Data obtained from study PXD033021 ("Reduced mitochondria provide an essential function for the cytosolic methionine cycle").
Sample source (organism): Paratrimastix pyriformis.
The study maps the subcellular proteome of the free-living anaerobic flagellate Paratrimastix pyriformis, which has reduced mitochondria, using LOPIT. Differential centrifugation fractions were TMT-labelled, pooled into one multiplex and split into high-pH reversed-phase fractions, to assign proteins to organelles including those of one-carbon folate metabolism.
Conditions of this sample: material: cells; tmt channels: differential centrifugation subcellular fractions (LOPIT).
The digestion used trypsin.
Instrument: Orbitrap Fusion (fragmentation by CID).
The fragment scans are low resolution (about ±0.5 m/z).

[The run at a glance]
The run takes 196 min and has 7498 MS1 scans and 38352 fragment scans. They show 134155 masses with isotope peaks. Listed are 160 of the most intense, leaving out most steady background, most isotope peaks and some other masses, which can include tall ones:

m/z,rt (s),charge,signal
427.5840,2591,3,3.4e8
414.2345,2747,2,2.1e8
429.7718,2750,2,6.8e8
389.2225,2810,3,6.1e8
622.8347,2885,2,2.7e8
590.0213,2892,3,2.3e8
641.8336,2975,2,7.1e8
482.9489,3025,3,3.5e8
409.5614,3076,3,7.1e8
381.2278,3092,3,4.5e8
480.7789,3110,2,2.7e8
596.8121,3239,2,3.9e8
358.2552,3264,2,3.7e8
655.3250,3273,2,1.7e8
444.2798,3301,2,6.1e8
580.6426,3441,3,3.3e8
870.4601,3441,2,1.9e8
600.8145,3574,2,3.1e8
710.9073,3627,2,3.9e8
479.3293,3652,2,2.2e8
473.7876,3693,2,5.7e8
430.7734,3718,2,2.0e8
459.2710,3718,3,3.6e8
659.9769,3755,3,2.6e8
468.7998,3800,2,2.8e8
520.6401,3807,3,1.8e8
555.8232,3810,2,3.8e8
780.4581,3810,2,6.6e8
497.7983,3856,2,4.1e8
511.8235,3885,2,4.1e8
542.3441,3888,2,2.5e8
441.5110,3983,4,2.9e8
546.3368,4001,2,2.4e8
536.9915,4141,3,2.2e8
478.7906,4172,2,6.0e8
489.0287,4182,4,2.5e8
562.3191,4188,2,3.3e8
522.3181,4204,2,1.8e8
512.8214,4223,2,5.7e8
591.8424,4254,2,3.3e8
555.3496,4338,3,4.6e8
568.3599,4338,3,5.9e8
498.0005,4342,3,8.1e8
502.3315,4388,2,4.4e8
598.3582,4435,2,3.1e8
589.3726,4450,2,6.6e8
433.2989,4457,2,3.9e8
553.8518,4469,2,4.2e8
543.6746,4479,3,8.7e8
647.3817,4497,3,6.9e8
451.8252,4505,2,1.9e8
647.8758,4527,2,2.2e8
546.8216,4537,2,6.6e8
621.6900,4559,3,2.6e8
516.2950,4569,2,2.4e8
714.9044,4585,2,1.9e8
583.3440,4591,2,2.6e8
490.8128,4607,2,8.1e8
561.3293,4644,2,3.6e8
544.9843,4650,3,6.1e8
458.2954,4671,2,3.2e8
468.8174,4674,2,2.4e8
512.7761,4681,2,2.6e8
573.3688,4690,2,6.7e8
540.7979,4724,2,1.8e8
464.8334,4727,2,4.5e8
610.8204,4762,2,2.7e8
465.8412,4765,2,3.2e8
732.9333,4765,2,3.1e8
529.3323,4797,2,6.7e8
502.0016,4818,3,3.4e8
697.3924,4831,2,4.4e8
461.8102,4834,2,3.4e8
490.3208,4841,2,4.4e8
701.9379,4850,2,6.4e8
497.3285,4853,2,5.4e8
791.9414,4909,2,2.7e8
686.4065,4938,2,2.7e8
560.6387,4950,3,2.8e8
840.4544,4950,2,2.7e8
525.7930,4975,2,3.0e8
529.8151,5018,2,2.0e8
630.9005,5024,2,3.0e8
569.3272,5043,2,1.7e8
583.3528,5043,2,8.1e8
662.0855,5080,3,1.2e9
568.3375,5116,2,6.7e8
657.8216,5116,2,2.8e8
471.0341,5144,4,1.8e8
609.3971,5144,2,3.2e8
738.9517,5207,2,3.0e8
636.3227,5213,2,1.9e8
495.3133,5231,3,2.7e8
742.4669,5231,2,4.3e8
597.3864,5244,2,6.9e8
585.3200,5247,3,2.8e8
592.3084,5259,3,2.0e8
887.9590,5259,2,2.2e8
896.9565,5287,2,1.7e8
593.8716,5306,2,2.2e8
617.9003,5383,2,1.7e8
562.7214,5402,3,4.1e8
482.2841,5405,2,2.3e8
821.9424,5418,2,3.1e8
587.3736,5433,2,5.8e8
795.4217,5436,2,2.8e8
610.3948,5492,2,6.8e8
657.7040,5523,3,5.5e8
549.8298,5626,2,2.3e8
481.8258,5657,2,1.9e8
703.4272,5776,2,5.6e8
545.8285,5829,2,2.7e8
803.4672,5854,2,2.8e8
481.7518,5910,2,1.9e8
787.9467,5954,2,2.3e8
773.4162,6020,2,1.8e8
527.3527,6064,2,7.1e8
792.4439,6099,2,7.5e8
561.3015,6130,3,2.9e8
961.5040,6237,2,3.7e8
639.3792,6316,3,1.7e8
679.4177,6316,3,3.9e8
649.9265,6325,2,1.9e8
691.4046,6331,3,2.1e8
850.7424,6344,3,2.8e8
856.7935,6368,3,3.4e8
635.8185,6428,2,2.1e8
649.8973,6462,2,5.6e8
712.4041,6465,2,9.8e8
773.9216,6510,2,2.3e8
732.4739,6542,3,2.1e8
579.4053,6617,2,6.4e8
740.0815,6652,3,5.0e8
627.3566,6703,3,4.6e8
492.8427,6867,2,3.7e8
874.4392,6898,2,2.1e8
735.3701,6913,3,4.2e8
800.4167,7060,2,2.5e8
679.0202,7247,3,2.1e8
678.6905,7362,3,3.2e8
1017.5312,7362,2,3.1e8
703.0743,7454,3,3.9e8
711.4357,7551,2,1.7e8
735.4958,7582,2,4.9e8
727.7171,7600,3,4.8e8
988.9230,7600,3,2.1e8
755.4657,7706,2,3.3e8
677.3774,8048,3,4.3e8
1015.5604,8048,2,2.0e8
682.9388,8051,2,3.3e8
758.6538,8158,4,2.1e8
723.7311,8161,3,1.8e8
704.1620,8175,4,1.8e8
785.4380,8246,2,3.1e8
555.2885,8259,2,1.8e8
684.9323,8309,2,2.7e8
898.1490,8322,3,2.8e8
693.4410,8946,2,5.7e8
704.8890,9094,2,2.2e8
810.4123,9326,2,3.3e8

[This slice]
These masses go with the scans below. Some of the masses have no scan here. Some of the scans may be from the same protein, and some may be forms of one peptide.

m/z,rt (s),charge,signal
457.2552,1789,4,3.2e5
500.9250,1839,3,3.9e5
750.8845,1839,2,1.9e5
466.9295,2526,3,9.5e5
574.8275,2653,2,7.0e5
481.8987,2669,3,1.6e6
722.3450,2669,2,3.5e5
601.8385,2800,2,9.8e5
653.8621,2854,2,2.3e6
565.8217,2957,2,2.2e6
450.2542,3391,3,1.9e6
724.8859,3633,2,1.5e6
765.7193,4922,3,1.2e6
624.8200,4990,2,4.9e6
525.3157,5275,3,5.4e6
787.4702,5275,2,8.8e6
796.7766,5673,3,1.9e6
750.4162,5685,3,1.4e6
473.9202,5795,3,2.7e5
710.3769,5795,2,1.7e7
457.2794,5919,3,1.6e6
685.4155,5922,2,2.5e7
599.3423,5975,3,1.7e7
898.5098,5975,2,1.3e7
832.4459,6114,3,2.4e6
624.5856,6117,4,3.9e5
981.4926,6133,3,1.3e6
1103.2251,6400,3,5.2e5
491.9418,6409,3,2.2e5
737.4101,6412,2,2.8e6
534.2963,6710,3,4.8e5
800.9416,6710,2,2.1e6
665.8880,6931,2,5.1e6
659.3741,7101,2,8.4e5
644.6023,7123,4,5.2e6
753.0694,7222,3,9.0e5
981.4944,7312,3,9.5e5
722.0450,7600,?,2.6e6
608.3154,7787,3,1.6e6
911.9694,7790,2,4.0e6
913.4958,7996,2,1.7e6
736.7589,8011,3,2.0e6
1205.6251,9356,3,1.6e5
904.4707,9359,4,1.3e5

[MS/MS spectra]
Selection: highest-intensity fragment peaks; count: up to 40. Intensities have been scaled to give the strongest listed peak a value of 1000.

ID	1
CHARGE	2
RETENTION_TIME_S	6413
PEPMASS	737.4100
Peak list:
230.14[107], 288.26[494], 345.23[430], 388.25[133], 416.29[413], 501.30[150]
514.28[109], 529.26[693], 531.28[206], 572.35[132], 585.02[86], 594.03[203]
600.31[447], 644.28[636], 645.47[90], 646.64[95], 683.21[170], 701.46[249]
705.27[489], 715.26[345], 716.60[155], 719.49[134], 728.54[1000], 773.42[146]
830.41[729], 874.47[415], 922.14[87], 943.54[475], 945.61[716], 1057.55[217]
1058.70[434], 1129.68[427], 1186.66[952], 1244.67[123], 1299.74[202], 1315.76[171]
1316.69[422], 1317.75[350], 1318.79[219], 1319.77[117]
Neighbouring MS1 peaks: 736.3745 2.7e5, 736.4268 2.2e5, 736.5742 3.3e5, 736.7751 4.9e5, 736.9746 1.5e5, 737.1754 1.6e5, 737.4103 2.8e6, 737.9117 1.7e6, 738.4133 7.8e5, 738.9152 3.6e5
Best match: [TMT6plex]-DALATELNELR
Confidence: firm
From: Uncharacterized protein (PAPYR_5296, A0ABQ8UHS0)
Interpreted peaks:
288.26  y2
345.23  b1
388.25  a2
416.29  b2
501.30  a3
514.28  y4-17
529.26  b3
531.28  y4
572.35  a4
600.31  b4
644.28  y5
645.47  y5 isotope
701.46  b5
728.54  p-18(2+)
773.42  y6
830.41  b6
874.47  y7
943.54  b7
945.61  y8
1057.55  b8
1058.70  y9
1129.68  y10
1186.66  b9
1299.74  b10

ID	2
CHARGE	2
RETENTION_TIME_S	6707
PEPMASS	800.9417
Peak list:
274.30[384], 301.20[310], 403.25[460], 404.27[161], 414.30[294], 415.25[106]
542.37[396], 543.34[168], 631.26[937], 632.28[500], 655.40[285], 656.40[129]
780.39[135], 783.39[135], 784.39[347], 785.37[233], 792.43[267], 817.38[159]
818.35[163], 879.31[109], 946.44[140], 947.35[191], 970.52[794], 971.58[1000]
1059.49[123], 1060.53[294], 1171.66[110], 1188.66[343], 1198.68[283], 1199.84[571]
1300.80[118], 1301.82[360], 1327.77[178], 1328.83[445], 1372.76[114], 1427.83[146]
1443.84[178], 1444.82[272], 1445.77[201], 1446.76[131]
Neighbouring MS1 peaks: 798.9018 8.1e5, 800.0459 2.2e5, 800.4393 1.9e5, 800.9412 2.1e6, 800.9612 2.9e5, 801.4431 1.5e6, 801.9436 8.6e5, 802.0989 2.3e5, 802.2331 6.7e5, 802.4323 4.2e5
Best match: [TMT6plex]-ALQIEADLDEVR
Confidence: firm
From: Uncharacterized protein (PAPYR_5296, A0ABQ8UHS0)
Interpreted peaks:
274.30  y2
301.20  b1
403.25  y3
404.27  y3 isotope
414.30  b2
415.25  b2 isotope
542.37  b3
543.34  b3 isotope
631.26  y5
632.28  y5 isotope
655.40  b4
656.40  b4 isotope
784.39  b5
817.38  y7
946.44  y8
970.52  b7
1059.49  y9
1198.68  b9
1300.80  y11
1327.77  b10

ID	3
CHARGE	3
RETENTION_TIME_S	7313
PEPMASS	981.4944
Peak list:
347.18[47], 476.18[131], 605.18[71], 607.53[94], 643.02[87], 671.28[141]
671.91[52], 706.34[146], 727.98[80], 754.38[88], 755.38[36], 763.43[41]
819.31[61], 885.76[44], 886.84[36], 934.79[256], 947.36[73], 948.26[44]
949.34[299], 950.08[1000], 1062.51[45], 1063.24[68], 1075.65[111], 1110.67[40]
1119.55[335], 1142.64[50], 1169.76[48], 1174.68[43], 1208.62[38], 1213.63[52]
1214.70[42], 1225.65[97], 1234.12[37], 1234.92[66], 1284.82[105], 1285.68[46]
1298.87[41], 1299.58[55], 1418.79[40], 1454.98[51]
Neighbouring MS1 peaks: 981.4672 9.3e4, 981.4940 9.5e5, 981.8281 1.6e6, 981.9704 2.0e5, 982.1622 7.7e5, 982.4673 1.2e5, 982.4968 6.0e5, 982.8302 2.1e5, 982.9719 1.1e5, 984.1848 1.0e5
Best match: [TMT6plex]-QLAESQQQAAGLADQVQQLTEEGDR
Confidence: firm
From: Uncharacterized protein (PAPYR_5296, A0ABQ8UHS0)
Interpreted peaks:
347.18  y3
476.18  y4
605.18  y5
607.53  b9(2+)
643.02  b10(2+) or y11-18(2+)
671.28  b4
706.34  y6
727.98  b12(2+)
754.38  b13-18(2+)
763.43  b13(2+)
819.31  y7
934.79  b16(2+)
947.36  y8
948.26  y8 isotope
1062.51  b18(2+)
1075.65  y9
1119.55  b19(2+)
1142.64  b8
1169.76  b20(2+)
1174.68  y10
1213.63  b9
1214.70  b9 isotope
1234.12  b21(2+)
1284.82  b10 or y24-17(2+)
1298.87  b22(2+)
1454.98  b12

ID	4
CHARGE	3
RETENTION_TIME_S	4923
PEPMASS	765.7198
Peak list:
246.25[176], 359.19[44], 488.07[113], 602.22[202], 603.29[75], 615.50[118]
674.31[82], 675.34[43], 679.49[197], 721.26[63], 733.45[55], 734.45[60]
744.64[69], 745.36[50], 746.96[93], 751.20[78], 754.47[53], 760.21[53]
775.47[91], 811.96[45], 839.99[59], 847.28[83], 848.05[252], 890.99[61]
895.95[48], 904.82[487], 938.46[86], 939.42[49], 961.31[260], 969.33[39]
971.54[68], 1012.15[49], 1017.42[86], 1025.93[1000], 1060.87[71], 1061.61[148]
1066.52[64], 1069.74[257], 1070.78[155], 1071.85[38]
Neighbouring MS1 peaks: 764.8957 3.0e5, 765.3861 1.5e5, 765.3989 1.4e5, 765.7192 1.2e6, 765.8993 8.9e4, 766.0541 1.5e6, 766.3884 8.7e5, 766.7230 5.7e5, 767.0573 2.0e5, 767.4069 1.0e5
Best match: [TMT6plex]-EQDRTELQQYTGELEAR
Confidence: firm
From: Uncharacterized protein (PAPYR_5296, A0ABQ8UHS0)
Interpreted peaks:
246.25  y2
359.19  b1
488.07  y4
602.22  b3
603.29  b3 isotope
615.50  b8(2+)
674.31  y6
675.34  y6 isotope
679.49  b9(2+)
775.47  y7
839.99  b12(2+)
847.28  y14(2+)
904.82  y15(2+) or b13(2+)
938.46  y8
939.42  y8 isotope
961.31  b14(2+)
971.54  b6-17
1025.93  b15(2+)
1060.87  b16(2+)
1066.52  y9

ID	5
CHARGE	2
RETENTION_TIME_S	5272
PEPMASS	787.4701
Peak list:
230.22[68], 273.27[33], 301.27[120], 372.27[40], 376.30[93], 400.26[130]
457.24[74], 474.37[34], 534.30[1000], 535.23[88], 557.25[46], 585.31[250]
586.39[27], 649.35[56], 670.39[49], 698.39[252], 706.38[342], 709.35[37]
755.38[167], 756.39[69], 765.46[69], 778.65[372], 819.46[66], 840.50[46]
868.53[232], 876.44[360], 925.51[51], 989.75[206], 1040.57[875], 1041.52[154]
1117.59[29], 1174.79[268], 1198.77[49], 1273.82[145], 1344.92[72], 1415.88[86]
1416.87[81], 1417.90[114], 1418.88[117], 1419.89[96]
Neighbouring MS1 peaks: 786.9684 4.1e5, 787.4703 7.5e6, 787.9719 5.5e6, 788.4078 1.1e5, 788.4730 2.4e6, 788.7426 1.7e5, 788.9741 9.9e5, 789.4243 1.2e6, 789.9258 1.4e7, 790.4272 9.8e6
Best match: [TMT6plex]-AVGQLGIGDGTK[TMT6plex]
Confidence: firm
From: Sulfurtransferase (PAPYR_10709, A0ABQ8U5C7)
Interpreted peaks:
273.27  a1
301.27  b1
372.27  a2
376.30  y1
400.26  b2
457.24  b3
534.30  y3
535.23  y3 isotope
557.25  a4
585.31  b4
586.39  b4 isotope
649.35  y4
670.39  a5
698.39  b5
706.38  y5
755.38  b6
756.39  b6 isotope
778.65  p-18(2+)
819.46  y6
840.50  a7
868.53  b7
876.44  y7
925.51  b8
989.75  y8
1040.57  b9
1041.52  b9 isotope
1117.59  y9
1174.79  y10
1198.77  b11
1273.82  y11

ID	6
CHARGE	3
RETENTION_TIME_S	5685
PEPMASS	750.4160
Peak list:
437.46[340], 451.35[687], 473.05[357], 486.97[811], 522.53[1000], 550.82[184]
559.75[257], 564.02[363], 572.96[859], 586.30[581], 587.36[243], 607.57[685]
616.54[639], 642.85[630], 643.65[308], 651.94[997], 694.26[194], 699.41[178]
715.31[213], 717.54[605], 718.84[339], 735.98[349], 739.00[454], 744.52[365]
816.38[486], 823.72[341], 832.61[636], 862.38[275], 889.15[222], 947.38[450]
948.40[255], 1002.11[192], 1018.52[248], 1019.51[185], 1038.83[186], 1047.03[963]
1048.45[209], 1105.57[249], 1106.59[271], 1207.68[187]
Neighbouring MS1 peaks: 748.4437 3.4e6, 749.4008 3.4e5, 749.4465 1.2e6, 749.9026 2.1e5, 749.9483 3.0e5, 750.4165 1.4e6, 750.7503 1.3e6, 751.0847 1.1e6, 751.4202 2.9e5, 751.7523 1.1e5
Best match: [TMT6plex]-K[TMT6plex]ANEAATSAMTELGQLR
Confidence: firm
From: Uncharacterized protein (PAPYR_5296, A0ABQ8UHS0)
Interpreted peaks:
451.35  b4(2+)
473.05  y4
486.97  b5(2+)
522.53  b6(2+)
572.96  b7(2+)
586.30  y5
616.54  b8(2+)
651.94  b9(2+)
715.31  y6
717.54  b10(2+)
816.38  y7
832.61  b12(2+)
889.15  b13(2+)
947.38  y8
948.40  y8 isotope
1018.52  y9
1019.51  y9 isotope
1105.57  y10

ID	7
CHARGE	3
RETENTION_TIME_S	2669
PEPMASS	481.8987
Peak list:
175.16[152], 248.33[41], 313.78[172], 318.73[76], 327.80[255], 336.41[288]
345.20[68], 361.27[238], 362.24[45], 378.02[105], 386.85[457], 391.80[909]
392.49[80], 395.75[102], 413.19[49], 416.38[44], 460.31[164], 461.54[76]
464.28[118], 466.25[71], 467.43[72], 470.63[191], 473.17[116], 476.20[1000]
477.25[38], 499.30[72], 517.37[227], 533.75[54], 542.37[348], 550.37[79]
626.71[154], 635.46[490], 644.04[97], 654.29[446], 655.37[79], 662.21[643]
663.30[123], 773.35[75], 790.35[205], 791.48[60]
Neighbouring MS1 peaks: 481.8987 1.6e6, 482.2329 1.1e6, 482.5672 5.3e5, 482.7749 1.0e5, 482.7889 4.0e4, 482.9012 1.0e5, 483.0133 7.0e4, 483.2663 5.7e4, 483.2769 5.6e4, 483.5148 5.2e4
Best match: [TMT6plex]-DATHQWDADR
Confidence: firm
From: Uncharacterized protein (PAPYR_5296, A0ABQ8UHS0)
Interpreted peaks:
175.16  y1
327.80  b4(2+)
345.20  b1
361.27  y3
362.24  y3 isotope
386.85  y6-18(2+)
391.80  b5(2+)
395.75  y6(2+)
416.38  b2
464.28  y7(2+)
476.20  y4
477.25  y4 isotope
499.30  b3-18
517.37  b3
542.37  b7(2+)
550.37  y9(2+)
635.46  b9(2+)
654.29  b4
655.37  b4 isotope
662.21  y5
663.30  y5 isotope
773.35  y6-17
790.35  y6
791.48  y6 isotope

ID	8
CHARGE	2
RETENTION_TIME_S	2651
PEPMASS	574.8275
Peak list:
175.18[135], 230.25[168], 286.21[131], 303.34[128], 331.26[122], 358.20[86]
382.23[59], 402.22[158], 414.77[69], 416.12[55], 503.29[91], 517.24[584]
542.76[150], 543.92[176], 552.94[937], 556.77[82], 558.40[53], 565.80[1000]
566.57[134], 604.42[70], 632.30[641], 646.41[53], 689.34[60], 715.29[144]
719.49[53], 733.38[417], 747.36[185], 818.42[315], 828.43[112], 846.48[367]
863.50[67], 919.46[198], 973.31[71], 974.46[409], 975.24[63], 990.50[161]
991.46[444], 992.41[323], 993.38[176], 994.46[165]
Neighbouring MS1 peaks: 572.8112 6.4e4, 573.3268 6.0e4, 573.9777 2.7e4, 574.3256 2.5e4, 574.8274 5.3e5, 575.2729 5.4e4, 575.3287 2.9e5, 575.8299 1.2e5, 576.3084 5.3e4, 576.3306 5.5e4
Best match: [TMT6plex]-TATETLQR
Confidence: firm
From: Uncharacterized protein (PAPYR_5296, A0ABQ8UHS0)
Interpreted peaks:
175.18  y1
286.21  y2-17
303.34  a1 or y2
331.26  b1
402.22  b2
416.12  y3
503.29  b3
517.24  y4
565.80  p-18(2+)
604.42  a4
632.30  b4
646.41  y5
715.29  b5-18
733.38  b5
747.36  y6
818.42  y7
828.43  b6-18
846.48  b6
974.46  b7

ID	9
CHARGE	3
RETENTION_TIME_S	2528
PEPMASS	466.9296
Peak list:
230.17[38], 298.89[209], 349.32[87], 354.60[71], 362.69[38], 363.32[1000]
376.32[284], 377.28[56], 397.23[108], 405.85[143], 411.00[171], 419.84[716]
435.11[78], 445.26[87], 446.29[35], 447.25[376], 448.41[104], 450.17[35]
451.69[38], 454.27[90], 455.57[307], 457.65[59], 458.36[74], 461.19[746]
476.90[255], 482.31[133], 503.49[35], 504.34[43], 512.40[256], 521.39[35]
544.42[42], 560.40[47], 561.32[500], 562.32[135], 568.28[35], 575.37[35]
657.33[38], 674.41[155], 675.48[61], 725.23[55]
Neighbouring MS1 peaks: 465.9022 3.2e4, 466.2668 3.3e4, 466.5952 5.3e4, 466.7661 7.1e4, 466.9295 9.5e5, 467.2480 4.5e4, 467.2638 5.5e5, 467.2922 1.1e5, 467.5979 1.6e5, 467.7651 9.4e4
Best match: [TMT6plex]-DHNELNAK[TMT6plex]
Confidence: firm
From: Uncharacterized protein (PAPYR_5296, A0ABQ8UHS0)
Interpreted peaks:
298.89  b3(2+)
363.32  b4(2+)
376.32  y1
377.28  y1 isotope
419.84  b5(2+)
447.25  y2
448.41  y2 isotope
454.27  a2
461.19  p-18(3+)
476.90  b6(2+)
482.31  b2
512.40  b7(2+)
561.32  y3
562.32  y3 isotope
568.28  a3
674.41  y4
675.48  y4 isotope
725.23  b4

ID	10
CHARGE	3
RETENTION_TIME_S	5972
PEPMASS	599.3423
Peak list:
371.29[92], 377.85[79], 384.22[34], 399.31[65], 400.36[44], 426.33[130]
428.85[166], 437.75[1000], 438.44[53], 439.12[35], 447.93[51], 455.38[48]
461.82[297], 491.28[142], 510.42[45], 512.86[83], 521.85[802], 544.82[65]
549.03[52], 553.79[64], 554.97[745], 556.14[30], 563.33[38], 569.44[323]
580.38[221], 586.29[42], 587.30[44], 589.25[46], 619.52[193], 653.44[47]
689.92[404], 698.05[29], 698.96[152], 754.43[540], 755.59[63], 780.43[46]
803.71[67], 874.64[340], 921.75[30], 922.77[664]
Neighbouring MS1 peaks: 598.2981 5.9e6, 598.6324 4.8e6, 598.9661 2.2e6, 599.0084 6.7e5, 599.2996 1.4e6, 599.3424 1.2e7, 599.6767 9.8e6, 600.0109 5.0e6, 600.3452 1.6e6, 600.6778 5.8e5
Best match: [TMT6plex]-LWGPAPAPSAQK[TMT6plex]D
Confidence: firm
From: Pre-mRNA-processing factor 19 (PAPYR_1961, A0ABQ8UQH0)
Interpreted peaks:
426.33  b6(2+)
428.85  y6-18(2+)
437.75  y6(2+)
461.82  b7(2+)
491.28  y2
510.42  b8(2+)
512.86  y8-18(2+)
521.85  y8(2+)
580.38  b10-18(2+)
586.29  b3
619.52  y3
653.44  b11(2+)
754.43  b5
755.59  b5 isotope
874.64  y6
922.77  b7

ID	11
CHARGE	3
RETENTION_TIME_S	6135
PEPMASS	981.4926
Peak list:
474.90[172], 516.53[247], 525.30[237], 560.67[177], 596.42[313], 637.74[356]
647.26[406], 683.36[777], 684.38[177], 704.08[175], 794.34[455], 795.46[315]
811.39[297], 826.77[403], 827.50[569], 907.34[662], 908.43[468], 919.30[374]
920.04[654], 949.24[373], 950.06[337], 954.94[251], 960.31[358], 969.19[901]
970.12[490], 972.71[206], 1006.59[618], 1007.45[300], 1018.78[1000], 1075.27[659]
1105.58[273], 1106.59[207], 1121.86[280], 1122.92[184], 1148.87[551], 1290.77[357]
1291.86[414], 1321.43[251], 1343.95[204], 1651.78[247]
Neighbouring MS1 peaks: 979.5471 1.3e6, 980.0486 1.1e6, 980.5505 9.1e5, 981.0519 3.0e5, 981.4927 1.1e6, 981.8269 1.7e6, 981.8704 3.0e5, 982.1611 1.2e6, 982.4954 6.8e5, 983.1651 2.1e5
Best match: [TMT6plex]-ALGPDQHTAATGGMDGQVVLFNTEQR
Confidence: firm
From: Pre-mRNA-processing factor 19 (PAPYR_1961, A0ABQ8UQH0)
Interpreted peaks:
474.90  b7(2+)
525.30  b8(2+)
560.67  b9(2+)
596.42  b10(2+)
647.26  y5
683.36  b5
684.38  b5 isotope
704.08  b13(2+)
794.34  y6
811.39  b6
826.77  b15(2+)
907.34  y7
908.43  y7 isotope
919.30  b17(2+)
969.19  b18(2+)
1006.59  y8
1007.45  y8 isotope
1018.78  b19(2+)
1075.27  b20(2+)
1105.58  y9
1106.59  y9 isotope
1148.87  b21(2+)
1290.77  y11
1321.43  y25(2+)

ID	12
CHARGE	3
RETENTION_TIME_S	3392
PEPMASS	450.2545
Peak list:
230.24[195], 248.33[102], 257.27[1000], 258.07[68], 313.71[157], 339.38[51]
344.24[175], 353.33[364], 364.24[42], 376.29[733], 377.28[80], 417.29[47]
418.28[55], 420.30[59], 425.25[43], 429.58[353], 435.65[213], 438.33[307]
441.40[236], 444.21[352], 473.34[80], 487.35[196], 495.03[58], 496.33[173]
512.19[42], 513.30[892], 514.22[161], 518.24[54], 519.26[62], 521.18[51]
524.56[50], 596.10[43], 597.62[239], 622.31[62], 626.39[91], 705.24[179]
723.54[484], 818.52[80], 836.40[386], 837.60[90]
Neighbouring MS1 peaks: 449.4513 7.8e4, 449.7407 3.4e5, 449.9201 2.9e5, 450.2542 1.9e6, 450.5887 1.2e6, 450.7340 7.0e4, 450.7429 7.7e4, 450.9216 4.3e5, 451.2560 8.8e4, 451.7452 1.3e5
Best match: [TMT6plex]-MC[Carbamidomethyl]TTIHK[TMT6plex]
Confidence: firm
From: Nucleolar GTP-binding protein 1 (PAPYR_7675, A0ABQ8UF03)
Interpreted peaks:
257.27  y2(2+)
313.71  y3(2+)
353.33  b4-18(2+)
364.24  y4(2+)
376.29  y1
377.28  y1 isotope
444.21  p-18(3+)
487.35  b6(2+)
495.03  y6(2+)
496.33  y2-17
513.30  y2
514.22  y2 isotope
521.18  b2
622.31  b3
626.39  y3
705.24  b4-18
836.40  b5
837.60  b5 isotope

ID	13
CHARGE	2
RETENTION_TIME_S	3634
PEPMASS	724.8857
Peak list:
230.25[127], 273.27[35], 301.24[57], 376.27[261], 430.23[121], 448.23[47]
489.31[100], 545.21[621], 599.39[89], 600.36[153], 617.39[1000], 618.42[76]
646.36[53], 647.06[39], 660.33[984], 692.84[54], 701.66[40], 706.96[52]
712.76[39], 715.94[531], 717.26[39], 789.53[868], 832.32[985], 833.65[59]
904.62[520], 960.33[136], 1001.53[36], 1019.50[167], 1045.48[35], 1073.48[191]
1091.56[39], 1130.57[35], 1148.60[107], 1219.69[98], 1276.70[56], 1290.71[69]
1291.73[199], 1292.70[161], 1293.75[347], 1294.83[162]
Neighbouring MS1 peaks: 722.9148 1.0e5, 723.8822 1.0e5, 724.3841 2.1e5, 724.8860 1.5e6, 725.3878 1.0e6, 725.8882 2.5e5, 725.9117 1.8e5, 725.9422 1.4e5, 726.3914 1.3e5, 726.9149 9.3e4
Best match: [TMT6plex]-AEDDGDQLK[TMT6plex]
Confidence: firm
From: DNA sliding clamp PCNA (PAPYR_8412, A0ABQ8UAP4)
Interpreted peaks:
273.27  a1
301.24  b1
376.27  y1
430.23  b2
489.31  y2
545.21  b3
599.39  y3-18
600.36  y3-17
617.39  y3
618.42  y3 isotope
660.33  b4
715.94  p-18(2+)
717.26  b5
789.53  y5
832.32  b6
904.62  y6
960.33  b7
1001.53  y7-18
1019.50  y7
1045.48  a8
1073.48  b8
1130.57  y8-18
1148.60  y8

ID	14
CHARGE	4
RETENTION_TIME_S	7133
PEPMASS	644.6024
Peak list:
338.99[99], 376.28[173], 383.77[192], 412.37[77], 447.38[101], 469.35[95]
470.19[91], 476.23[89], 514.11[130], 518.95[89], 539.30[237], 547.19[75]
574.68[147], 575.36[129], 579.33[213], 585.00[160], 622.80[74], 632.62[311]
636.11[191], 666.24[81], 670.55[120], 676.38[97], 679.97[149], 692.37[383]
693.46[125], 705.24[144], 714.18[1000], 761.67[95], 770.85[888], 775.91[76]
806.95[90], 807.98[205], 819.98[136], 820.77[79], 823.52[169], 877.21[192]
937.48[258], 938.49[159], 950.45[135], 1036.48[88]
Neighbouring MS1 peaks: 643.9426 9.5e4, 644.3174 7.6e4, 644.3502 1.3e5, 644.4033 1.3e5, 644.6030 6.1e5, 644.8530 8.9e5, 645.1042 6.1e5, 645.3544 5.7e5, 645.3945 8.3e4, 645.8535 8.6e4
Best match: [TMT6plex]-YADLMNVLYDK[TMT6plex]DHYK[TMT6plex]
Confidence: firm
From: Nucleolar GTP-binding protein 1 (PAPYR_7675, A0ABQ8UF03)
Interpreted peaks:
376.28  y1
412.37  b5(2+)
514.11  y8(3+)
518.95  b7(2+)
539.30  y2
547.19  y9(3+)
575.36  b8(2+)
579.33  b3
585.00  y10(3+)
632.62  y6(2+)
676.38  y3
679.97  b13(3+)
692.37  b4
693.46  b4 isotope
714.18  y7(2+) or b10(2+)
770.85  y8(2+)
819.98  y9(2+)
823.52  b5
877.21  y10(2+)
937.48  b6
938.49  b6 isotope
950.45  b12(2+)
1036.48  b7

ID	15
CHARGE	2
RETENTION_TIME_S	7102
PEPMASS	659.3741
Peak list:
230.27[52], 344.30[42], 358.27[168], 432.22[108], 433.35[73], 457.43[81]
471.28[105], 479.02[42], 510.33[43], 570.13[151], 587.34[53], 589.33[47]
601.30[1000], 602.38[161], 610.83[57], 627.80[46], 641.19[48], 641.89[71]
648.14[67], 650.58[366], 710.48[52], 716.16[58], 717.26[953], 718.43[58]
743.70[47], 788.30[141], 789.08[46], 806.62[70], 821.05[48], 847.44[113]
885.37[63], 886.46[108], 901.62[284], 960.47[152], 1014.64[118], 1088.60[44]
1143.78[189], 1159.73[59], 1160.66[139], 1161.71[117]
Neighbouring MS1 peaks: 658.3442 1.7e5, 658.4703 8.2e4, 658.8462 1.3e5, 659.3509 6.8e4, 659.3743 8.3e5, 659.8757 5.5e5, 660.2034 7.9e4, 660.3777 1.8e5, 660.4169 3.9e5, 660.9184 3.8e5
Best match: [TMT6plex]-QLMDALLER
Confidence: firm
From: Uncharacterized protein (PAPYR_5296, A0ABQ8UHS0)
Interpreted peaks:
358.27  b1
471.28  b2
601.30  y5
650.58  p-18(2+)
717.26  b4
718.43  b4 isotope
788.30  b5
847.44  y7
901.62  b6
960.47  y8
1014.64  b7
1143.78  b8

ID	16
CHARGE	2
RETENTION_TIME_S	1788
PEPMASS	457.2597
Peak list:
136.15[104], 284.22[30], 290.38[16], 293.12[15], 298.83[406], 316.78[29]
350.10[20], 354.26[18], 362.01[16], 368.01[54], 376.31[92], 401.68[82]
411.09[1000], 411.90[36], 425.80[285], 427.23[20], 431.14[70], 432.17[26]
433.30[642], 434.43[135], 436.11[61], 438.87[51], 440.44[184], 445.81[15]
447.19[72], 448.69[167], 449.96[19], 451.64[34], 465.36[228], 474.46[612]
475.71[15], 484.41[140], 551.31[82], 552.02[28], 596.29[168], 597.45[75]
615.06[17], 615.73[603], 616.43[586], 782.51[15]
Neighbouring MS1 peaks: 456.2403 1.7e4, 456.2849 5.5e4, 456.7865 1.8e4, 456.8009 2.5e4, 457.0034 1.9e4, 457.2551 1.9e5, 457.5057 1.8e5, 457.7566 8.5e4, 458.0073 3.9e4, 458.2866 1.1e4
Best match: unidentified

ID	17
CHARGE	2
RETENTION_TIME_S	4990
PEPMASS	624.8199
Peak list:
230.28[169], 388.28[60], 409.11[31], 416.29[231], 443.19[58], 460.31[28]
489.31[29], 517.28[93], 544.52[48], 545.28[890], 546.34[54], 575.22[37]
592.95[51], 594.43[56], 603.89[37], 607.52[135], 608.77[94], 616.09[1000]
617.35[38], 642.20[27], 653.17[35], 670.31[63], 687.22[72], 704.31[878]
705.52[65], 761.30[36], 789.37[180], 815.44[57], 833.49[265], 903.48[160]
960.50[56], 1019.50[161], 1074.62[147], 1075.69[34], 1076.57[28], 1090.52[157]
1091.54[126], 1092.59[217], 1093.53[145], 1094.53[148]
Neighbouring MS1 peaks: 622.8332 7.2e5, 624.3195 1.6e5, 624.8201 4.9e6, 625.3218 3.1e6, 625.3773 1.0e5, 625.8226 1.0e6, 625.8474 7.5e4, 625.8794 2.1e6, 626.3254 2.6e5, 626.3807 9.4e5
Best match: [TMT6plex]-WEPFNGNR
Confidence: firm
From: Sulfurtransferase (PAPYR_10709, A0ABQ8U5C7)
Interpreted peaks:
388.28  a1
416.29  b1
443.19  y4-17
460.31  y4
517.28  a2
545.28  b2
546.34  b2 isotope
607.52  y5
616.09  p-18(2+)
642.20  b3
687.22  y6-17
704.31  y6
789.37  b4
815.44  y7-18
833.49  y7
903.48  b5
960.50  b6
1074.62  b7
1075.69  b7 isotope

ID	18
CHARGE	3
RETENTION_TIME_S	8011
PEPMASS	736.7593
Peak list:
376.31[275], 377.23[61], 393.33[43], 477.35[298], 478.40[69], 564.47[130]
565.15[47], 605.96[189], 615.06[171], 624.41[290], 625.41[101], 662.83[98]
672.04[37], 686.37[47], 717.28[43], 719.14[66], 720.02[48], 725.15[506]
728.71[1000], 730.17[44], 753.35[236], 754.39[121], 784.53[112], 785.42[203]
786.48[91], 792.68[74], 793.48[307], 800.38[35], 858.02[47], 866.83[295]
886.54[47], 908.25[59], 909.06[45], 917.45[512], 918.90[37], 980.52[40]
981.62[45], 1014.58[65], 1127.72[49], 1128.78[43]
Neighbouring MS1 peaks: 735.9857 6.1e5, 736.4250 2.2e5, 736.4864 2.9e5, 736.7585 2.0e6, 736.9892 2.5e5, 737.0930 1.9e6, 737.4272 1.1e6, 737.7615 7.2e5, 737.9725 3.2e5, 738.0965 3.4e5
Best match: [TMT6plex]-SQQLVTQLTNLEFTK[TMT6plex]
Confidence: firm
From: Uncharacterized protein (PAPYR_5296, A0ABQ8UHS0)
Interpreted peaks:
376.31  y1
477.35  y2
478.40  y2 isotope
564.47  b8(2+)
605.96  b9-18(2+)
615.06  b9(2+)
624.41  y3
625.41  y3 isotope
662.83  b10-18(2+)
672.04  b10(2+)
686.37  b4
728.71  b11(2+)
785.42  b5
786.48  b5 isotope
866.83  b13(2+)
886.54  b6
917.45  b14(2+)
980.52  y6
1014.58  b7
1127.72  b8
1128.78  b8 isotope

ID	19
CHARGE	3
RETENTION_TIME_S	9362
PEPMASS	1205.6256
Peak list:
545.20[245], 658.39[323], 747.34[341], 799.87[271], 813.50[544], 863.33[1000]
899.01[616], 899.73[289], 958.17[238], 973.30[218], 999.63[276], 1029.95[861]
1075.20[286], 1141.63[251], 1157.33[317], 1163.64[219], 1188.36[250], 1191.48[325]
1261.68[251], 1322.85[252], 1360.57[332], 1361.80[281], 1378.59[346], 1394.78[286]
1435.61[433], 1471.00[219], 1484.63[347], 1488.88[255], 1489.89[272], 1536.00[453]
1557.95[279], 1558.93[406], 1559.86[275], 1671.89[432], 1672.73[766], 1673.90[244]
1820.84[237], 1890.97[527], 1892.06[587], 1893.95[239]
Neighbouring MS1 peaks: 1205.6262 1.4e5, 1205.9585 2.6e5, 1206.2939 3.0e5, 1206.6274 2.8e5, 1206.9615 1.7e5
Best match: [TMT6plex]-TITLPDEYVVQHVAFDYSGNYLLVTGTDVR
Confidence: firm
From: Pre-mRNA-processing factor 19 (PAPYR_1961, A0ABQ8UQH0)
Interpreted peaks:
545.20  b3
658.39  b4
747.34  y7
813.50  b12(2+)
863.33  b13(2+)
973.30  y9
999.63  b7
1029.95  b16(2+)
1261.68  b9
1360.57  b10
1378.59  b22(2+)
1394.78  y13
1484.63  b24(2+)
1488.88  b11
1489.89  b11 isotope
1536.00  y27(2+)
1557.95  y14
1672.73  y15
1673.90  y15 isotope
1890.97  y17
1892.06  y17 isotope

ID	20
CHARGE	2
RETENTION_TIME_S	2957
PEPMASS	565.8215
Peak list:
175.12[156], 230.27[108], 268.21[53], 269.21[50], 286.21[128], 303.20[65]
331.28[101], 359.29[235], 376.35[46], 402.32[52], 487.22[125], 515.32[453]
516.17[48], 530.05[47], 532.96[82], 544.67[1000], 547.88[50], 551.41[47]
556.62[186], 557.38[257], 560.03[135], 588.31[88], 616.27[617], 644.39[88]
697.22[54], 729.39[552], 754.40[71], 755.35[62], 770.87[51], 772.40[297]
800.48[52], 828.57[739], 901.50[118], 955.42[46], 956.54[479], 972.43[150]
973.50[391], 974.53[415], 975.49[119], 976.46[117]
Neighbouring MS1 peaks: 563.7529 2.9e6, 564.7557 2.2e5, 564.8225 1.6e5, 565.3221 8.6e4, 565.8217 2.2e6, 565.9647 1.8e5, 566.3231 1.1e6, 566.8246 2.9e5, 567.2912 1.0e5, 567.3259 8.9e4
Best match: [TMT6plex]-EQELVQR
Confidence: firm
From: Uncharacterized protein (PAPYR_5296, A0ABQ8UHS0)
Interpreted peaks:
175.12  y1
286.21  y2-17
303.20  y2
331.28  a1
359.29  b1
402.32  y3
487.22  b2
515.32  y4
516.17  y4 isotope
556.62  p-18(2+)
588.31  a3
616.27  b3
644.39  y5
729.39  b4
754.40  y6-18
772.40  y6
800.48  a5
828.57  b5
956.54  b6

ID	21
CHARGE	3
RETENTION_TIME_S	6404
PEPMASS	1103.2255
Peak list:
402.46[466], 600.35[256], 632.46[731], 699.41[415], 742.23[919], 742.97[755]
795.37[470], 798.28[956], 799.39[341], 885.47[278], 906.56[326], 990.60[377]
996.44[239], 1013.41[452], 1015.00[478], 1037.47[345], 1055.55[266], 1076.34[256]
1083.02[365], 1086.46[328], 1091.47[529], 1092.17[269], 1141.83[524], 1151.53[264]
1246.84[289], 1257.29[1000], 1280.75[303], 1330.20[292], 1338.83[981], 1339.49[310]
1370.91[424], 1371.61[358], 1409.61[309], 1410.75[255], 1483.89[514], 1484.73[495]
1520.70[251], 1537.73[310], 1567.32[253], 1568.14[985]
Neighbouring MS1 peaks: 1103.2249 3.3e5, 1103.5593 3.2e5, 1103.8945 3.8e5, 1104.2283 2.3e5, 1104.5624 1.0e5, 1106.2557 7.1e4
Best match: [TMT6plex]-EQIVVSQQTQISSLQEENNQYTENIR
Confidence: firm
From: Uncharacterized protein (PAPYR_5296, A0ABQ8UHS0)
Interpreted peaks:
402.46  y3
600.35  b3
632.46  y5
699.41  b4
795.37  y6
885.47  b6
996.44  b7-17
1015.00  b16(2+)
1037.47  y8
1141.83  b8
1151.53  y9
1246.84  y21-18(2+)
1257.29  b20(2+)
1280.75  y10
1338.83  b21(2+)
1370.91  b10
1409.61  y11
1410.75  y11 isotope
1483.89  b11
1484.73  b11 isotope
1520.70  y12-17
1537.73  y12
1567.32  b25(2+)

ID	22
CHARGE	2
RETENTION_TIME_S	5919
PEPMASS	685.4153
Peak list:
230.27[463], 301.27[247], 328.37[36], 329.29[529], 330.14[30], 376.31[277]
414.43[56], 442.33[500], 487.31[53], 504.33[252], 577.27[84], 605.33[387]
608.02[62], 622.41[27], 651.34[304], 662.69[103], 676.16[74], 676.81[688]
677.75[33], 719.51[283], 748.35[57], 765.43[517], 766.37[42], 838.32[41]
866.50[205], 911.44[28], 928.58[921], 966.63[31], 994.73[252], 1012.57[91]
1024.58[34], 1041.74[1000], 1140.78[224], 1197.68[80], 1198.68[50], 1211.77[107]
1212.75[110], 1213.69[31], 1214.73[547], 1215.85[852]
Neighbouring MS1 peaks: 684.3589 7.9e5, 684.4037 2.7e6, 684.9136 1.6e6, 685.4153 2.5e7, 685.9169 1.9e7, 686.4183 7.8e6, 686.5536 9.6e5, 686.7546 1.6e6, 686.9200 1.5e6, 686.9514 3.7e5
Best match: [TMT6plex]-VLYNFQK[TMT6plex]
Confidence: firm
From: Nucleolar GTP-binding protein 1 (PAPYR_7675, A0ABQ8UF03)
Interpreted peaks:
301.27  a1
329.29  b1
376.31  y1
414.43  a2
442.33  b2
487.31  y2-17
504.33  y2
577.27  a3
605.33  b3
651.34  y3
676.81  p-18(2+)
719.51  b4
748.35  y4-17
765.43  y4
766.37  y4 isotope
866.50  b5
911.44  y5-17
928.58  y5
966.63  a6
994.73  b6
1024.58  y6-17
1041.74  y6

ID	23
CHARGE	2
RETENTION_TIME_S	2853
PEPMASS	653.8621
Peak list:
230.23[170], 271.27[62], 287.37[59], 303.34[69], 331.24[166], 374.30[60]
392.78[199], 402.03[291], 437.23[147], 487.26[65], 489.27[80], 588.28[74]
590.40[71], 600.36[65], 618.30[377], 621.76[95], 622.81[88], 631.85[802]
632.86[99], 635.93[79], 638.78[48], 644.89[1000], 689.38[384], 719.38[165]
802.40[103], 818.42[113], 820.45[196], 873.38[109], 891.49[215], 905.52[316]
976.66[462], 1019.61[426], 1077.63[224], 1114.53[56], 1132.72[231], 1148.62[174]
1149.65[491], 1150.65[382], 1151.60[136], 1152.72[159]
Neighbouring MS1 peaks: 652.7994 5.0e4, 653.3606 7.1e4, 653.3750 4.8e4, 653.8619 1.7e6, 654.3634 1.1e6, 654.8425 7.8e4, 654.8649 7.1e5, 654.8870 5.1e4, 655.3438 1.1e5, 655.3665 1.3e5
Best match: [TMT6plex]-TASETTAQLR
Confidence: firm
From: Uncharacterized protein (PAPYR_5296, A0ABQ8UHS0)
Interpreted peaks:
271.27  y2-17
303.34  a1
331.24  b1
374.30  a2
487.26  y4
489.27  b3
588.28  y5
590.40  a4
600.36  b4-18
618.30  b4
644.89  p-18(2+)
689.38  y6
719.38  b5
802.40  b6-18
818.42  y7
820.45  b6
873.38  b7-18
891.49  b7
905.52  y8
976.66  y9
1019.61  b8
1114.53  b9-18
1132.72  b9

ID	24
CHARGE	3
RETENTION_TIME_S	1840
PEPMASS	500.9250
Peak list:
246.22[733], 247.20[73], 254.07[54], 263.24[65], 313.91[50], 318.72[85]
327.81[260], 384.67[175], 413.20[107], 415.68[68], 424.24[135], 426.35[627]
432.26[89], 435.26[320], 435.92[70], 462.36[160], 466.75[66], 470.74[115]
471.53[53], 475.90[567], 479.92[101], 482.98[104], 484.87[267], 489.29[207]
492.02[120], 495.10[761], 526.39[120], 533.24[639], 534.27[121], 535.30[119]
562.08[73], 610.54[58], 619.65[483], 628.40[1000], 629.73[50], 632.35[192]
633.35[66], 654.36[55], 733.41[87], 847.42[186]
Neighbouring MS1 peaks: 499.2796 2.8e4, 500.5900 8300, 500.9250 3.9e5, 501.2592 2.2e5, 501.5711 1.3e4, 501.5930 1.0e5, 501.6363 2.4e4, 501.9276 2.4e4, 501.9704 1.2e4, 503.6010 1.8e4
Best match: [TMT6plex]-GHTENTVTADAR
Confidence: firm
From: Uncharacterized protein (PAPYR_5296, A0ABQ8UHS0)
Interpreted peaks:
246.22  y2
263.24  b3(2+)
327.81  b4(2+)
384.67  b5(2+)
424.24  b2 or y8(2+)
426.35  b6-18(2+)
432.26  y4
435.26  b6(2+)
475.90  b7-18(2+)
479.92  y9-18(2+)
484.87  b7(2+)
495.10  p-18(3+)
526.39  b8-18(2+)
533.24  y5
534.27  y5 isotope
628.40  b10(2+)
632.35  y6
633.35  y6 isotope
654.36  b4
733.41  y7
847.42  y8

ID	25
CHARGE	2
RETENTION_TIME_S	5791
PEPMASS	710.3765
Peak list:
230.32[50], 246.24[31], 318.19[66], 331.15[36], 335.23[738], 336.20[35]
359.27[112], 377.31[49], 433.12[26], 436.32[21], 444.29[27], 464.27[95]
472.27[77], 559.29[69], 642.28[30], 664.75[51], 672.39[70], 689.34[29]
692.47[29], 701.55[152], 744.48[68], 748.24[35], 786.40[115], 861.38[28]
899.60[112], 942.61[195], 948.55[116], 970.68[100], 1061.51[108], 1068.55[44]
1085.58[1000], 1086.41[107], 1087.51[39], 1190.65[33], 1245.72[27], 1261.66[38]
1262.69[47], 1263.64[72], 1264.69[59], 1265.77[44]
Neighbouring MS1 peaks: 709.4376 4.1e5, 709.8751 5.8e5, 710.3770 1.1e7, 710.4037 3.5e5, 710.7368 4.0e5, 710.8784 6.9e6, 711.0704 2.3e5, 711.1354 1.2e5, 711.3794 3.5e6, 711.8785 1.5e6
Best match: [TMT6plex]-EISLNLADC[Carbamidomethyl]R
Confidence: firm
From: Sulfurtransferase (PAPYR_10709, A0ABQ8U5C7)
Interpreted peaks:
331.15  a1
335.23  y2
359.27  b1
433.12  y3-17
444.29  a2
472.27  b2
559.29  b3
672.39  b4
701.55  p-18(2+)
748.24  y6
786.40  b5
861.38  y7
899.60  b6
942.61  a7
948.55  y8
970.68  b7
1061.51  y9
1068.55  b8-17
1085.58  b8
1086.41  b8 isotope
1245.72  b9

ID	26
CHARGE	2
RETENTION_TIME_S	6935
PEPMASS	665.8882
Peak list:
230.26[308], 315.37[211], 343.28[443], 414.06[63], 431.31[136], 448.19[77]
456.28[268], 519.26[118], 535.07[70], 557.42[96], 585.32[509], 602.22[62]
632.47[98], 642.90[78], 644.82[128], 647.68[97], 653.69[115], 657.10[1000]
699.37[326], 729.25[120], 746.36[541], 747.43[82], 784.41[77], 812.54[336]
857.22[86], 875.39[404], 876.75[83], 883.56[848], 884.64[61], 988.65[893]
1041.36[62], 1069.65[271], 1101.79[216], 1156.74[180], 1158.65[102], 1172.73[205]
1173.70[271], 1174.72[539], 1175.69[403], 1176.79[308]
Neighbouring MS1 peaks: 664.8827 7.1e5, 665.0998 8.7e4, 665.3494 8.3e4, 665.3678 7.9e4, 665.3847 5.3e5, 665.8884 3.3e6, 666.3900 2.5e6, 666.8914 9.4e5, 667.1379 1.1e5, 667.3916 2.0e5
Best match: [TMT6plex]-LLENIAWSR
Confidence: firm
From: Autophagy-related protein 9 (PAPYR_8869, A0ABQ8U9Q2)
Interpreted peaks:
315.37  a1
343.28  b1
448.19  y3
456.28  b2
519.26  y4
557.42  a3
585.32  b3
632.47  y5
657.10  p-18(2+)
699.37  b4
746.36  y6
747.43  y6 isotope
784.41  a5
812.54  b5
875.39  y7
883.56  b6
884.64  b6 isotope
988.65  y8
1069.65  b7
1156.74  b8

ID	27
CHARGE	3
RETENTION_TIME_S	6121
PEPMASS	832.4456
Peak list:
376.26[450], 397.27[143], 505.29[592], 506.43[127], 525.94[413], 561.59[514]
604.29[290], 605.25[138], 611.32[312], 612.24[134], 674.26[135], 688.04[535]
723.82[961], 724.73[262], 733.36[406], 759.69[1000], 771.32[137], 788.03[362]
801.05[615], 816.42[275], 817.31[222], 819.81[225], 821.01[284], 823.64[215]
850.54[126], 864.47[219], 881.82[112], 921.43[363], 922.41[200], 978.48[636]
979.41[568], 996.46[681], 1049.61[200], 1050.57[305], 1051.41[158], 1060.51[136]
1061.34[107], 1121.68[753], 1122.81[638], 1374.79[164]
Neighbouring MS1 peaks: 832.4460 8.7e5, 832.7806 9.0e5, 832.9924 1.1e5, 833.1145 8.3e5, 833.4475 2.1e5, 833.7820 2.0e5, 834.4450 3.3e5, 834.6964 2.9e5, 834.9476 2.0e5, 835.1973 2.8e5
Best match: [TMT6plex]-AAPAAPAAAEAPEVAGGMEVEK[TMT6plex]
Confidence: firm
From: Pre-mRNA-processing factor 19 (PAPYR_1961, A0ABQ8UQH0)
Interpreted peaks:
376.26  y1
505.29  y2
506.43  y2 isotope
561.59  b11(2+)
604.29  y3
605.25  y3 isotope
611.32  b5
612.24  b5 isotope
674.26  b13(2+)
688.04  y11(2+)
723.82  b14(2+) or y12(2+)
733.36  y4
759.69  b15(2+)
788.03  y13(2+) or b16(2+)
816.42  b17(2+)
823.64  y14(2+)
850.54  b8
864.47  y5
881.82  b18(2+)
921.43  y6
922.41  y6 isotope
978.48  y7
996.46  b20(2+)
1049.61  y8
1050.57  b10
1051.41  b10 isotope
1060.51  b21(2+)
1121.68  b11
1122.81  b11 isotope
1374.79  y11

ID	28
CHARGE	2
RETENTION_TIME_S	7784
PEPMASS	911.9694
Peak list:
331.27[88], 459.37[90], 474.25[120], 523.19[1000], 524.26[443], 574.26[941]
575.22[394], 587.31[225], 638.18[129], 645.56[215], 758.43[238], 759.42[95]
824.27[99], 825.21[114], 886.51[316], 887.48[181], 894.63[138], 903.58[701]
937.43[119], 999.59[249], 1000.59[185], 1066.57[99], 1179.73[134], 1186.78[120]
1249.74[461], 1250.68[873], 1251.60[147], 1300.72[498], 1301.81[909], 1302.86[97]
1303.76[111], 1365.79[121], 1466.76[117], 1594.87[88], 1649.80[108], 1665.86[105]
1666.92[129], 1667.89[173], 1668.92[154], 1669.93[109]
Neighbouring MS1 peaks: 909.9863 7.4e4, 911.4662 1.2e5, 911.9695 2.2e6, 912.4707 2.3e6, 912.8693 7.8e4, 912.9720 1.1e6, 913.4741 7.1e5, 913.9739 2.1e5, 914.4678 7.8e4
Best match: [TMT6plex]-TQDALQLWDFGSGR
Confidence: firm
From: Autophagy-related protein 9 (PAPYR_8869, A0ABQ8U9Q2)
Interpreted peaks:
331.27  b1
459.37  b2
523.19  y5
524.26  y5 isotope
574.26  b3
575.22  b3 isotope
638.18  y6
645.56  b4
758.43  b5
759.42  b5 isotope
824.27  y7
886.51  b6
887.48  b6 isotope
937.43  y8
999.59  b7
1000.59  b7 isotope
1249.74  y11
1300.72  b9

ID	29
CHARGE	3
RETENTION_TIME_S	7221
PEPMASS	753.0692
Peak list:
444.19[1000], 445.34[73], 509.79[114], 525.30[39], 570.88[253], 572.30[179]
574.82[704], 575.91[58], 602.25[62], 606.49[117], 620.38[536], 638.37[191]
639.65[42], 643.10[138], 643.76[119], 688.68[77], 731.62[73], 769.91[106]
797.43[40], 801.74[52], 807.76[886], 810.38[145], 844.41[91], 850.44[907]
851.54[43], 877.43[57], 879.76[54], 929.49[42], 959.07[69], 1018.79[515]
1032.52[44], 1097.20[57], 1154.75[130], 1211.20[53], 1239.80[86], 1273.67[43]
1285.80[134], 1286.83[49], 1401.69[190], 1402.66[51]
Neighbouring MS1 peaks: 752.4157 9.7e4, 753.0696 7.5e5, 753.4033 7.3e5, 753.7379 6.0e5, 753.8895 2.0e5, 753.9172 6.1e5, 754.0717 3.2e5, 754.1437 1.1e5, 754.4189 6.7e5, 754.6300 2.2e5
Best match: [TMT6plex]-TGHIPGSFNVPFGSLVAN[Deamidated]GR
Confidence: tentative
From: Sulfurtransferase (PAPYR_10709, A0ABQ8U5C7), if the peptide is right
Interpreted peaks:
509.79  y10(2+)
525.30  b3
570.88  b9(2+)
620.38  b10(2+)
638.37  b4
643.10  y19(3+)
801.74  y16-18(2+)
810.38  y16(2+)
879.76  b7
1018.79  y10
1239.80  b10

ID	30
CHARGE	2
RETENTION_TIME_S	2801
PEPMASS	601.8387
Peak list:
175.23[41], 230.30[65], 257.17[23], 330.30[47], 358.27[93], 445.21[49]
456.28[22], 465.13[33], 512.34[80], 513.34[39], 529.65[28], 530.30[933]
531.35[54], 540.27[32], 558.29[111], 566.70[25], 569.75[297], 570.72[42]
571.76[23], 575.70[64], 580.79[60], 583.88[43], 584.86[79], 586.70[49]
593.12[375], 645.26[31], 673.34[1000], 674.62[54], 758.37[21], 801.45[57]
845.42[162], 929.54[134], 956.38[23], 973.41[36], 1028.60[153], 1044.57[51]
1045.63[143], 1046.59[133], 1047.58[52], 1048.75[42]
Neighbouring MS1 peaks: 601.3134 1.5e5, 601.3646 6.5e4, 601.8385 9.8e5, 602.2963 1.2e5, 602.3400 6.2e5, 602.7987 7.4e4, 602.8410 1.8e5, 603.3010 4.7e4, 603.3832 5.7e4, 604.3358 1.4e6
Best match: [TMT6plex]-QSLDQQVR
Confidence: firm
From: Uncharacterized protein (PAPYR_5296, A0ABQ8UHS0)
Interpreted peaks:
175.23  y1
257.17  y2-17
330.30  a1
358.27  b1
445.21  b2
512.34  y4-18
530.30  y4
531.35  y4 isotope
540.27  b3-18
558.29  b3
593.12  p-18(2+)
645.26  y5
673.34  b4
758.37  y6
801.45  b5
845.42  y7
929.54  b6
1028.60  b7

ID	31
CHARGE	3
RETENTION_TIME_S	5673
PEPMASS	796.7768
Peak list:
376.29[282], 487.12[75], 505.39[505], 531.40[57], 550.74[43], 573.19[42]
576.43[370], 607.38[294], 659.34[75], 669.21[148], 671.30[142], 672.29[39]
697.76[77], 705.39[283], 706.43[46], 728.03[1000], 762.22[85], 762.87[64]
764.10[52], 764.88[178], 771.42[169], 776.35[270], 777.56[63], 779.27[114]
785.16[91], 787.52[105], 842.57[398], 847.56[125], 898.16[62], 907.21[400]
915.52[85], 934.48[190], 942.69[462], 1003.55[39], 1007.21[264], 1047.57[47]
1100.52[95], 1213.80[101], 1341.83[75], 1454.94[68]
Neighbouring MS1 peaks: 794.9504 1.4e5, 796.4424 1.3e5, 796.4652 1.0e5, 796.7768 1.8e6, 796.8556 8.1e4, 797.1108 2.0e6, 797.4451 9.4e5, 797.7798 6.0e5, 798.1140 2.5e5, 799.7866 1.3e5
Best match: [TMT6plex]-STLQQQGQLQLSAAEAEK[TMT6plex]
Confidence: firm
From: Uncharacterized protein (PAPYR_5296, A0ABQ8UHS0)
Interpreted peaks:
376.29  y1
505.39  y2
531.40  b3
576.43  y3
607.38  b9(2+)
659.34  b4
671.30  b10(2+)
705.39  y4
706.43  y4 isotope
728.03  b11(2+)
771.42  b12(2+)
776.35  y5
787.52  b5
842.57  b14(2+)
847.56  y6
898.16  b15-18(2+)
907.21  b15(2+)
915.52  b6
934.48  y7
942.69  b16(2+)
1007.21  b17(2+)
1047.57  y8
1100.52  b8
1213.80  b9
1341.83  b10
1454.94  b11

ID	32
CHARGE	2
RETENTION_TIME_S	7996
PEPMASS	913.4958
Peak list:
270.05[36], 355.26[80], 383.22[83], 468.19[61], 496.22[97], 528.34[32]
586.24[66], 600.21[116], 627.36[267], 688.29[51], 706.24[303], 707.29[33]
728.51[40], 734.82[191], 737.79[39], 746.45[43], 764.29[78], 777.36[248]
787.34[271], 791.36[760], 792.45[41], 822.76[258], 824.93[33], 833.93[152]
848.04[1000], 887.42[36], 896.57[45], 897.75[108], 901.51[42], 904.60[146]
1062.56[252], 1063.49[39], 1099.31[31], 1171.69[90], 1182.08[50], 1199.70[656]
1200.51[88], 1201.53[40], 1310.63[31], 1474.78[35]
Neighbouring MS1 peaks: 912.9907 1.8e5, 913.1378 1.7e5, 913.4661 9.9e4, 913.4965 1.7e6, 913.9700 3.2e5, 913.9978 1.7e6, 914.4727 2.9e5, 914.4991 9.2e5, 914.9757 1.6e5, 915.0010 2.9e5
Best match: [TMT6plex]-GIQC[Carbamidomethyl]VQFHPDGLIL
Confidence: firm
From: Pre-mRNA-processing factor 19 (PAPYR_1961, A0ABQ8UQH0)
Interpreted peaks:
383.22  b2-17 or y7(2+)
528.34  b3
600.21  b8(2+)
627.36  y6
688.29  b4
706.24  b10(2+)
734.82  b11(2+)
746.45  y7-18
764.29  y7
787.34  b5
791.36  b12(2+)
848.04  b13(2+)
887.42  a6
904.60  p-18(2+)
1062.56  b7
1063.49  b7 isotope
1171.69  a8
1199.70  b8
1200.51  b8 isotope

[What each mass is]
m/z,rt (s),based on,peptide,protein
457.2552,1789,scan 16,unlabelled,-
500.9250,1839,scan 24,[TMT6plex]-GHTENTVTADAR,Uncharacterized protein (A0ABQ8UHS0)
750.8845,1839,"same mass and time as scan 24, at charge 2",[TMT6plex]-GHTENTVTADAR,Uncharacterized protein (A0ABQ8UHS0)
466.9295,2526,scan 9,[TMT6plex]-DHNELNAK[TMT6plex],Uncharacterized protein (A0ABQ8UHS0)
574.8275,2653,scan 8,[TMT6plex]-TATETLQR,Uncharacterized protein (A0ABQ8UHS0)
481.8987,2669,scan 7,[TMT6plex]-DATHQWDADR,Uncharacterized protein (A0ABQ8UHS0)
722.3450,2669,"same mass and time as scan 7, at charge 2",[TMT6plex]-DATHQWDADR,Uncharacterized protein (A0ABQ8UHS0)
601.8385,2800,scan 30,[TMT6plex]-QSLDQQVR,Uncharacterized protein (A0ABQ8UHS0)
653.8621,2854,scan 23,[TMT6plex]-TASETTAQLR,Uncharacterized protein (A0ABQ8UHS0)
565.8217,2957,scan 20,[TMT6plex]-EQELVQR,Uncharacterized protein (A0ABQ8UHS0)
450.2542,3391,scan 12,[TMT6plex]-MC[Carbamidomethyl]TTIHK[TMT6plex],Nucleolar GTP-binding protein 1 (A0ABQ8UF03)
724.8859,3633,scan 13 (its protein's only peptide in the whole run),[TMT6plex]-AEDDGDQLK[TMT6plex],DNA sliding clamp PCNA (A0ABQ8UAP4) (rests on one peptide)
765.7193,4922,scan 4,[TMT6plex]-EQDRTELQQYTGELEAR,Uncharacterized protein (A0ABQ8UHS0)
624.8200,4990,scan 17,[TMT6plex]-WEPFNGNR,Sulfurtransferase (A0ABQ8U5C7)
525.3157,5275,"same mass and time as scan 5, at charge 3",[TMT6plex]-AVGQLGIGDGTK[TMT6plex],Sulfurtransferase (A0ABQ8U5C7)
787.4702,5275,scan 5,[TMT6plex]-AVGQLGIGDGTK[TMT6plex],Sulfurtransferase (A0ABQ8U5C7)
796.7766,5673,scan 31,[TMT6plex]-STLQQQGQLQLSAAEAEK[TMT6plex],Uncharacterized protein (A0ABQ8UHS0)
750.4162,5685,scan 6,[TMT6plex]-K[TMT6plex]ANEAATSAMTELGQLR,Uncharacterized protein (A0ABQ8UHS0)
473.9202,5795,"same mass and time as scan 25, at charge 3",[TMT6plex]-EISLNLADC[Carbamidomethyl]R,Sulfurtransferase (A0ABQ8U5C7)
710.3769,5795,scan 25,[TMT6plex]-EISLNLADC[Carbamidomethyl]R,Sulfurtransferase (A0ABQ8U5C7)
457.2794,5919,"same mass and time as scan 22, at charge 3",[TMT6plex]-VLYNFQK[TMT6plex],Nucleolar GTP-binding protein 1 (A0ABQ8UF03)
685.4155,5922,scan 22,[TMT6plex]-VLYNFQK[TMT6plex],Nucleolar GTP-binding protein 1 (A0ABQ8UF03)
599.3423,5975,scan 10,[TMT6plex]-LWGPAPAPSAQK[TMT6plex]D,Pre-mRNA-processing factor 19 (A0ABQ8UQH0)
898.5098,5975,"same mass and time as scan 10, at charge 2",[TMT6plex]-LWGPAPAPSAQK[TMT6plex]D,Pre-mRNA-processing factor 19 (A0ABQ8UQH0)
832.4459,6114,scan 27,[TMT6plex]-AAPAAPAAAEAPEVAGGMEVEK[TMT6plex],Pre-mRNA-processing factor 19 (A0ABQ8UQH0)
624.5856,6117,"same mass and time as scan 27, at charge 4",[TMT6plex]-AAPAAPAAAEAPEVAGGMEVEK[TMT6plex],Pre-mRNA-processing factor 19 (A0ABQ8UQH0)
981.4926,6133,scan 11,[TMT6plex]-ALGPDQHTAATGGMDGQVVLFNTEQR,Pre-mRNA-processing factor 19 (A0ABQ8UQH0)
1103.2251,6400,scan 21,[TMT6plex]-EQIVVSQQTQISSLQEENNQYTENIR,Uncharacterized protein (A0ABQ8UHS0)
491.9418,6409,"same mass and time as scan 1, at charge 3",[TMT6plex]-DALATELNELR,Uncharacterized protein (A0ABQ8UHS0)
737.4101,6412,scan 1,[TMT6plex]-DALATELNELR,Uncharacterized protein (A0ABQ8UHS0)
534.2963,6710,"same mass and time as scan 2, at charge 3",[TMT6plex]-ALQIEADLDEVR,Uncharacterized protein (A0ABQ8UHS0)
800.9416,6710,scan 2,[TMT6plex]-ALQIEADLDEVR,Uncharacterized protein (A0ABQ8UHS0)
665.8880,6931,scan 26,[TMT6plex]-LLENIAWSR,Autophagy-related protein 9 (A0ABQ8U9Q2)
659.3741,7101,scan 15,[TMT6plex]-QLMDALLER,Uncharacterized protein (A0ABQ8UHS0)
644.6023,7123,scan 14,[TMT6plex]-YADLMNVLYDK[TMT6plex]DHYK[TMT6plex],Nucleolar GTP-binding protein 1 (A0ABQ8UF03)
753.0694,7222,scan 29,[TMT6plex]-TGHIPGSFNVPFGSLVAN[Deamidated]GR (only a guess),"Sulfurtransferase (A0ABQ8U5C7), if the peptide is right"
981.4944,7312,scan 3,[TMT6plex]-QLAESQQQAAGLADQVQQLTEEGDR,Uncharacterized protein (A0ABQ8UHS0)
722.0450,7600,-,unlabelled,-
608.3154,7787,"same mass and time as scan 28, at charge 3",[TMT6plex]-TQDALQLWDFGSGR,Autophagy-related protein 9 (A0ABQ8U9Q2)
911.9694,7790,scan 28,[TMT6plex]-TQDALQLWDFGSGR,Autophagy-related protein 9 (A0ABQ8U9Q2)
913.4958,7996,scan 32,[TMT6plex]-GIQC[Carbamidomethyl]VQFHPDGLIL,Pre-mRNA-processing factor 19 (A0ABQ8UQH0)
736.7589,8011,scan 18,[TMT6plex]-SQQLVTQLTNLEFTK[TMT6plex],Uncharacterized protein (A0ABQ8UHS0)
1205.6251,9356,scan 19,[TMT6plex]-TITLPDEYVVQHVAFDYSGNYLLVTGTDVR,Pre-mRNA-processing factor 19 (A0ABQ8UQH0)
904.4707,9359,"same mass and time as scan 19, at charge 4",[TMT6plex]-TITLPDEYVVQHVAFDYSGNYLLVTGTDVR,Pre-mRNA-processing factor 19 (A0ABQ8UQH0)

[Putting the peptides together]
- Scans 1, 2, 3, 4, 6, 7, 8, 9, 15, 18, 20, 21, 23, 24, 30 and 31: 16 peptides of Uncharacterized protein (PAPYR_5296, A0ABQ8UHS0). These scans cover residues 352-366, 399-416, 431-441, 470-486, 543-554, 599-606, 627-643, 772-781, 852-877, 940-951, 977-986, 1058-1065, 1155-1179, 1370-1378, 1681-1687 and 2013-2020 of its 2769 residues.
- Scans 5, 17 and 25: 3 peptides of Sulfurtransferase (PAPYR_10709, A0ABQ8U5C7). These scans cover residues 95-112 and 226-237 of its 530 residues. Scan 29 may belong here too.
- Scans 10, 11, 19, 27 and 32: 5 peptides of Pre-mRNA-processing factor 19 (PAPYR_1961, A0ABQ8UQH0). These scans cover residues 98-119, 180-205, 308-321, 389-418 and 461-473 of its 473 residues.
- Scans 12, 14 and 22: 3 peptides of Nucleolar GTP-binding protein 1 (PAPYR_7675, A0ABQ8UF03). These scans cover residues 2-8, 79-93 and 137-143 of its 735 residues.
- Scans 26 and 28: 2 peptides of Autophagy-related protein 9 (PAPYR_8869, A0ABQ8U9Q2). These scans cover residues 618-640 of its 747 residues.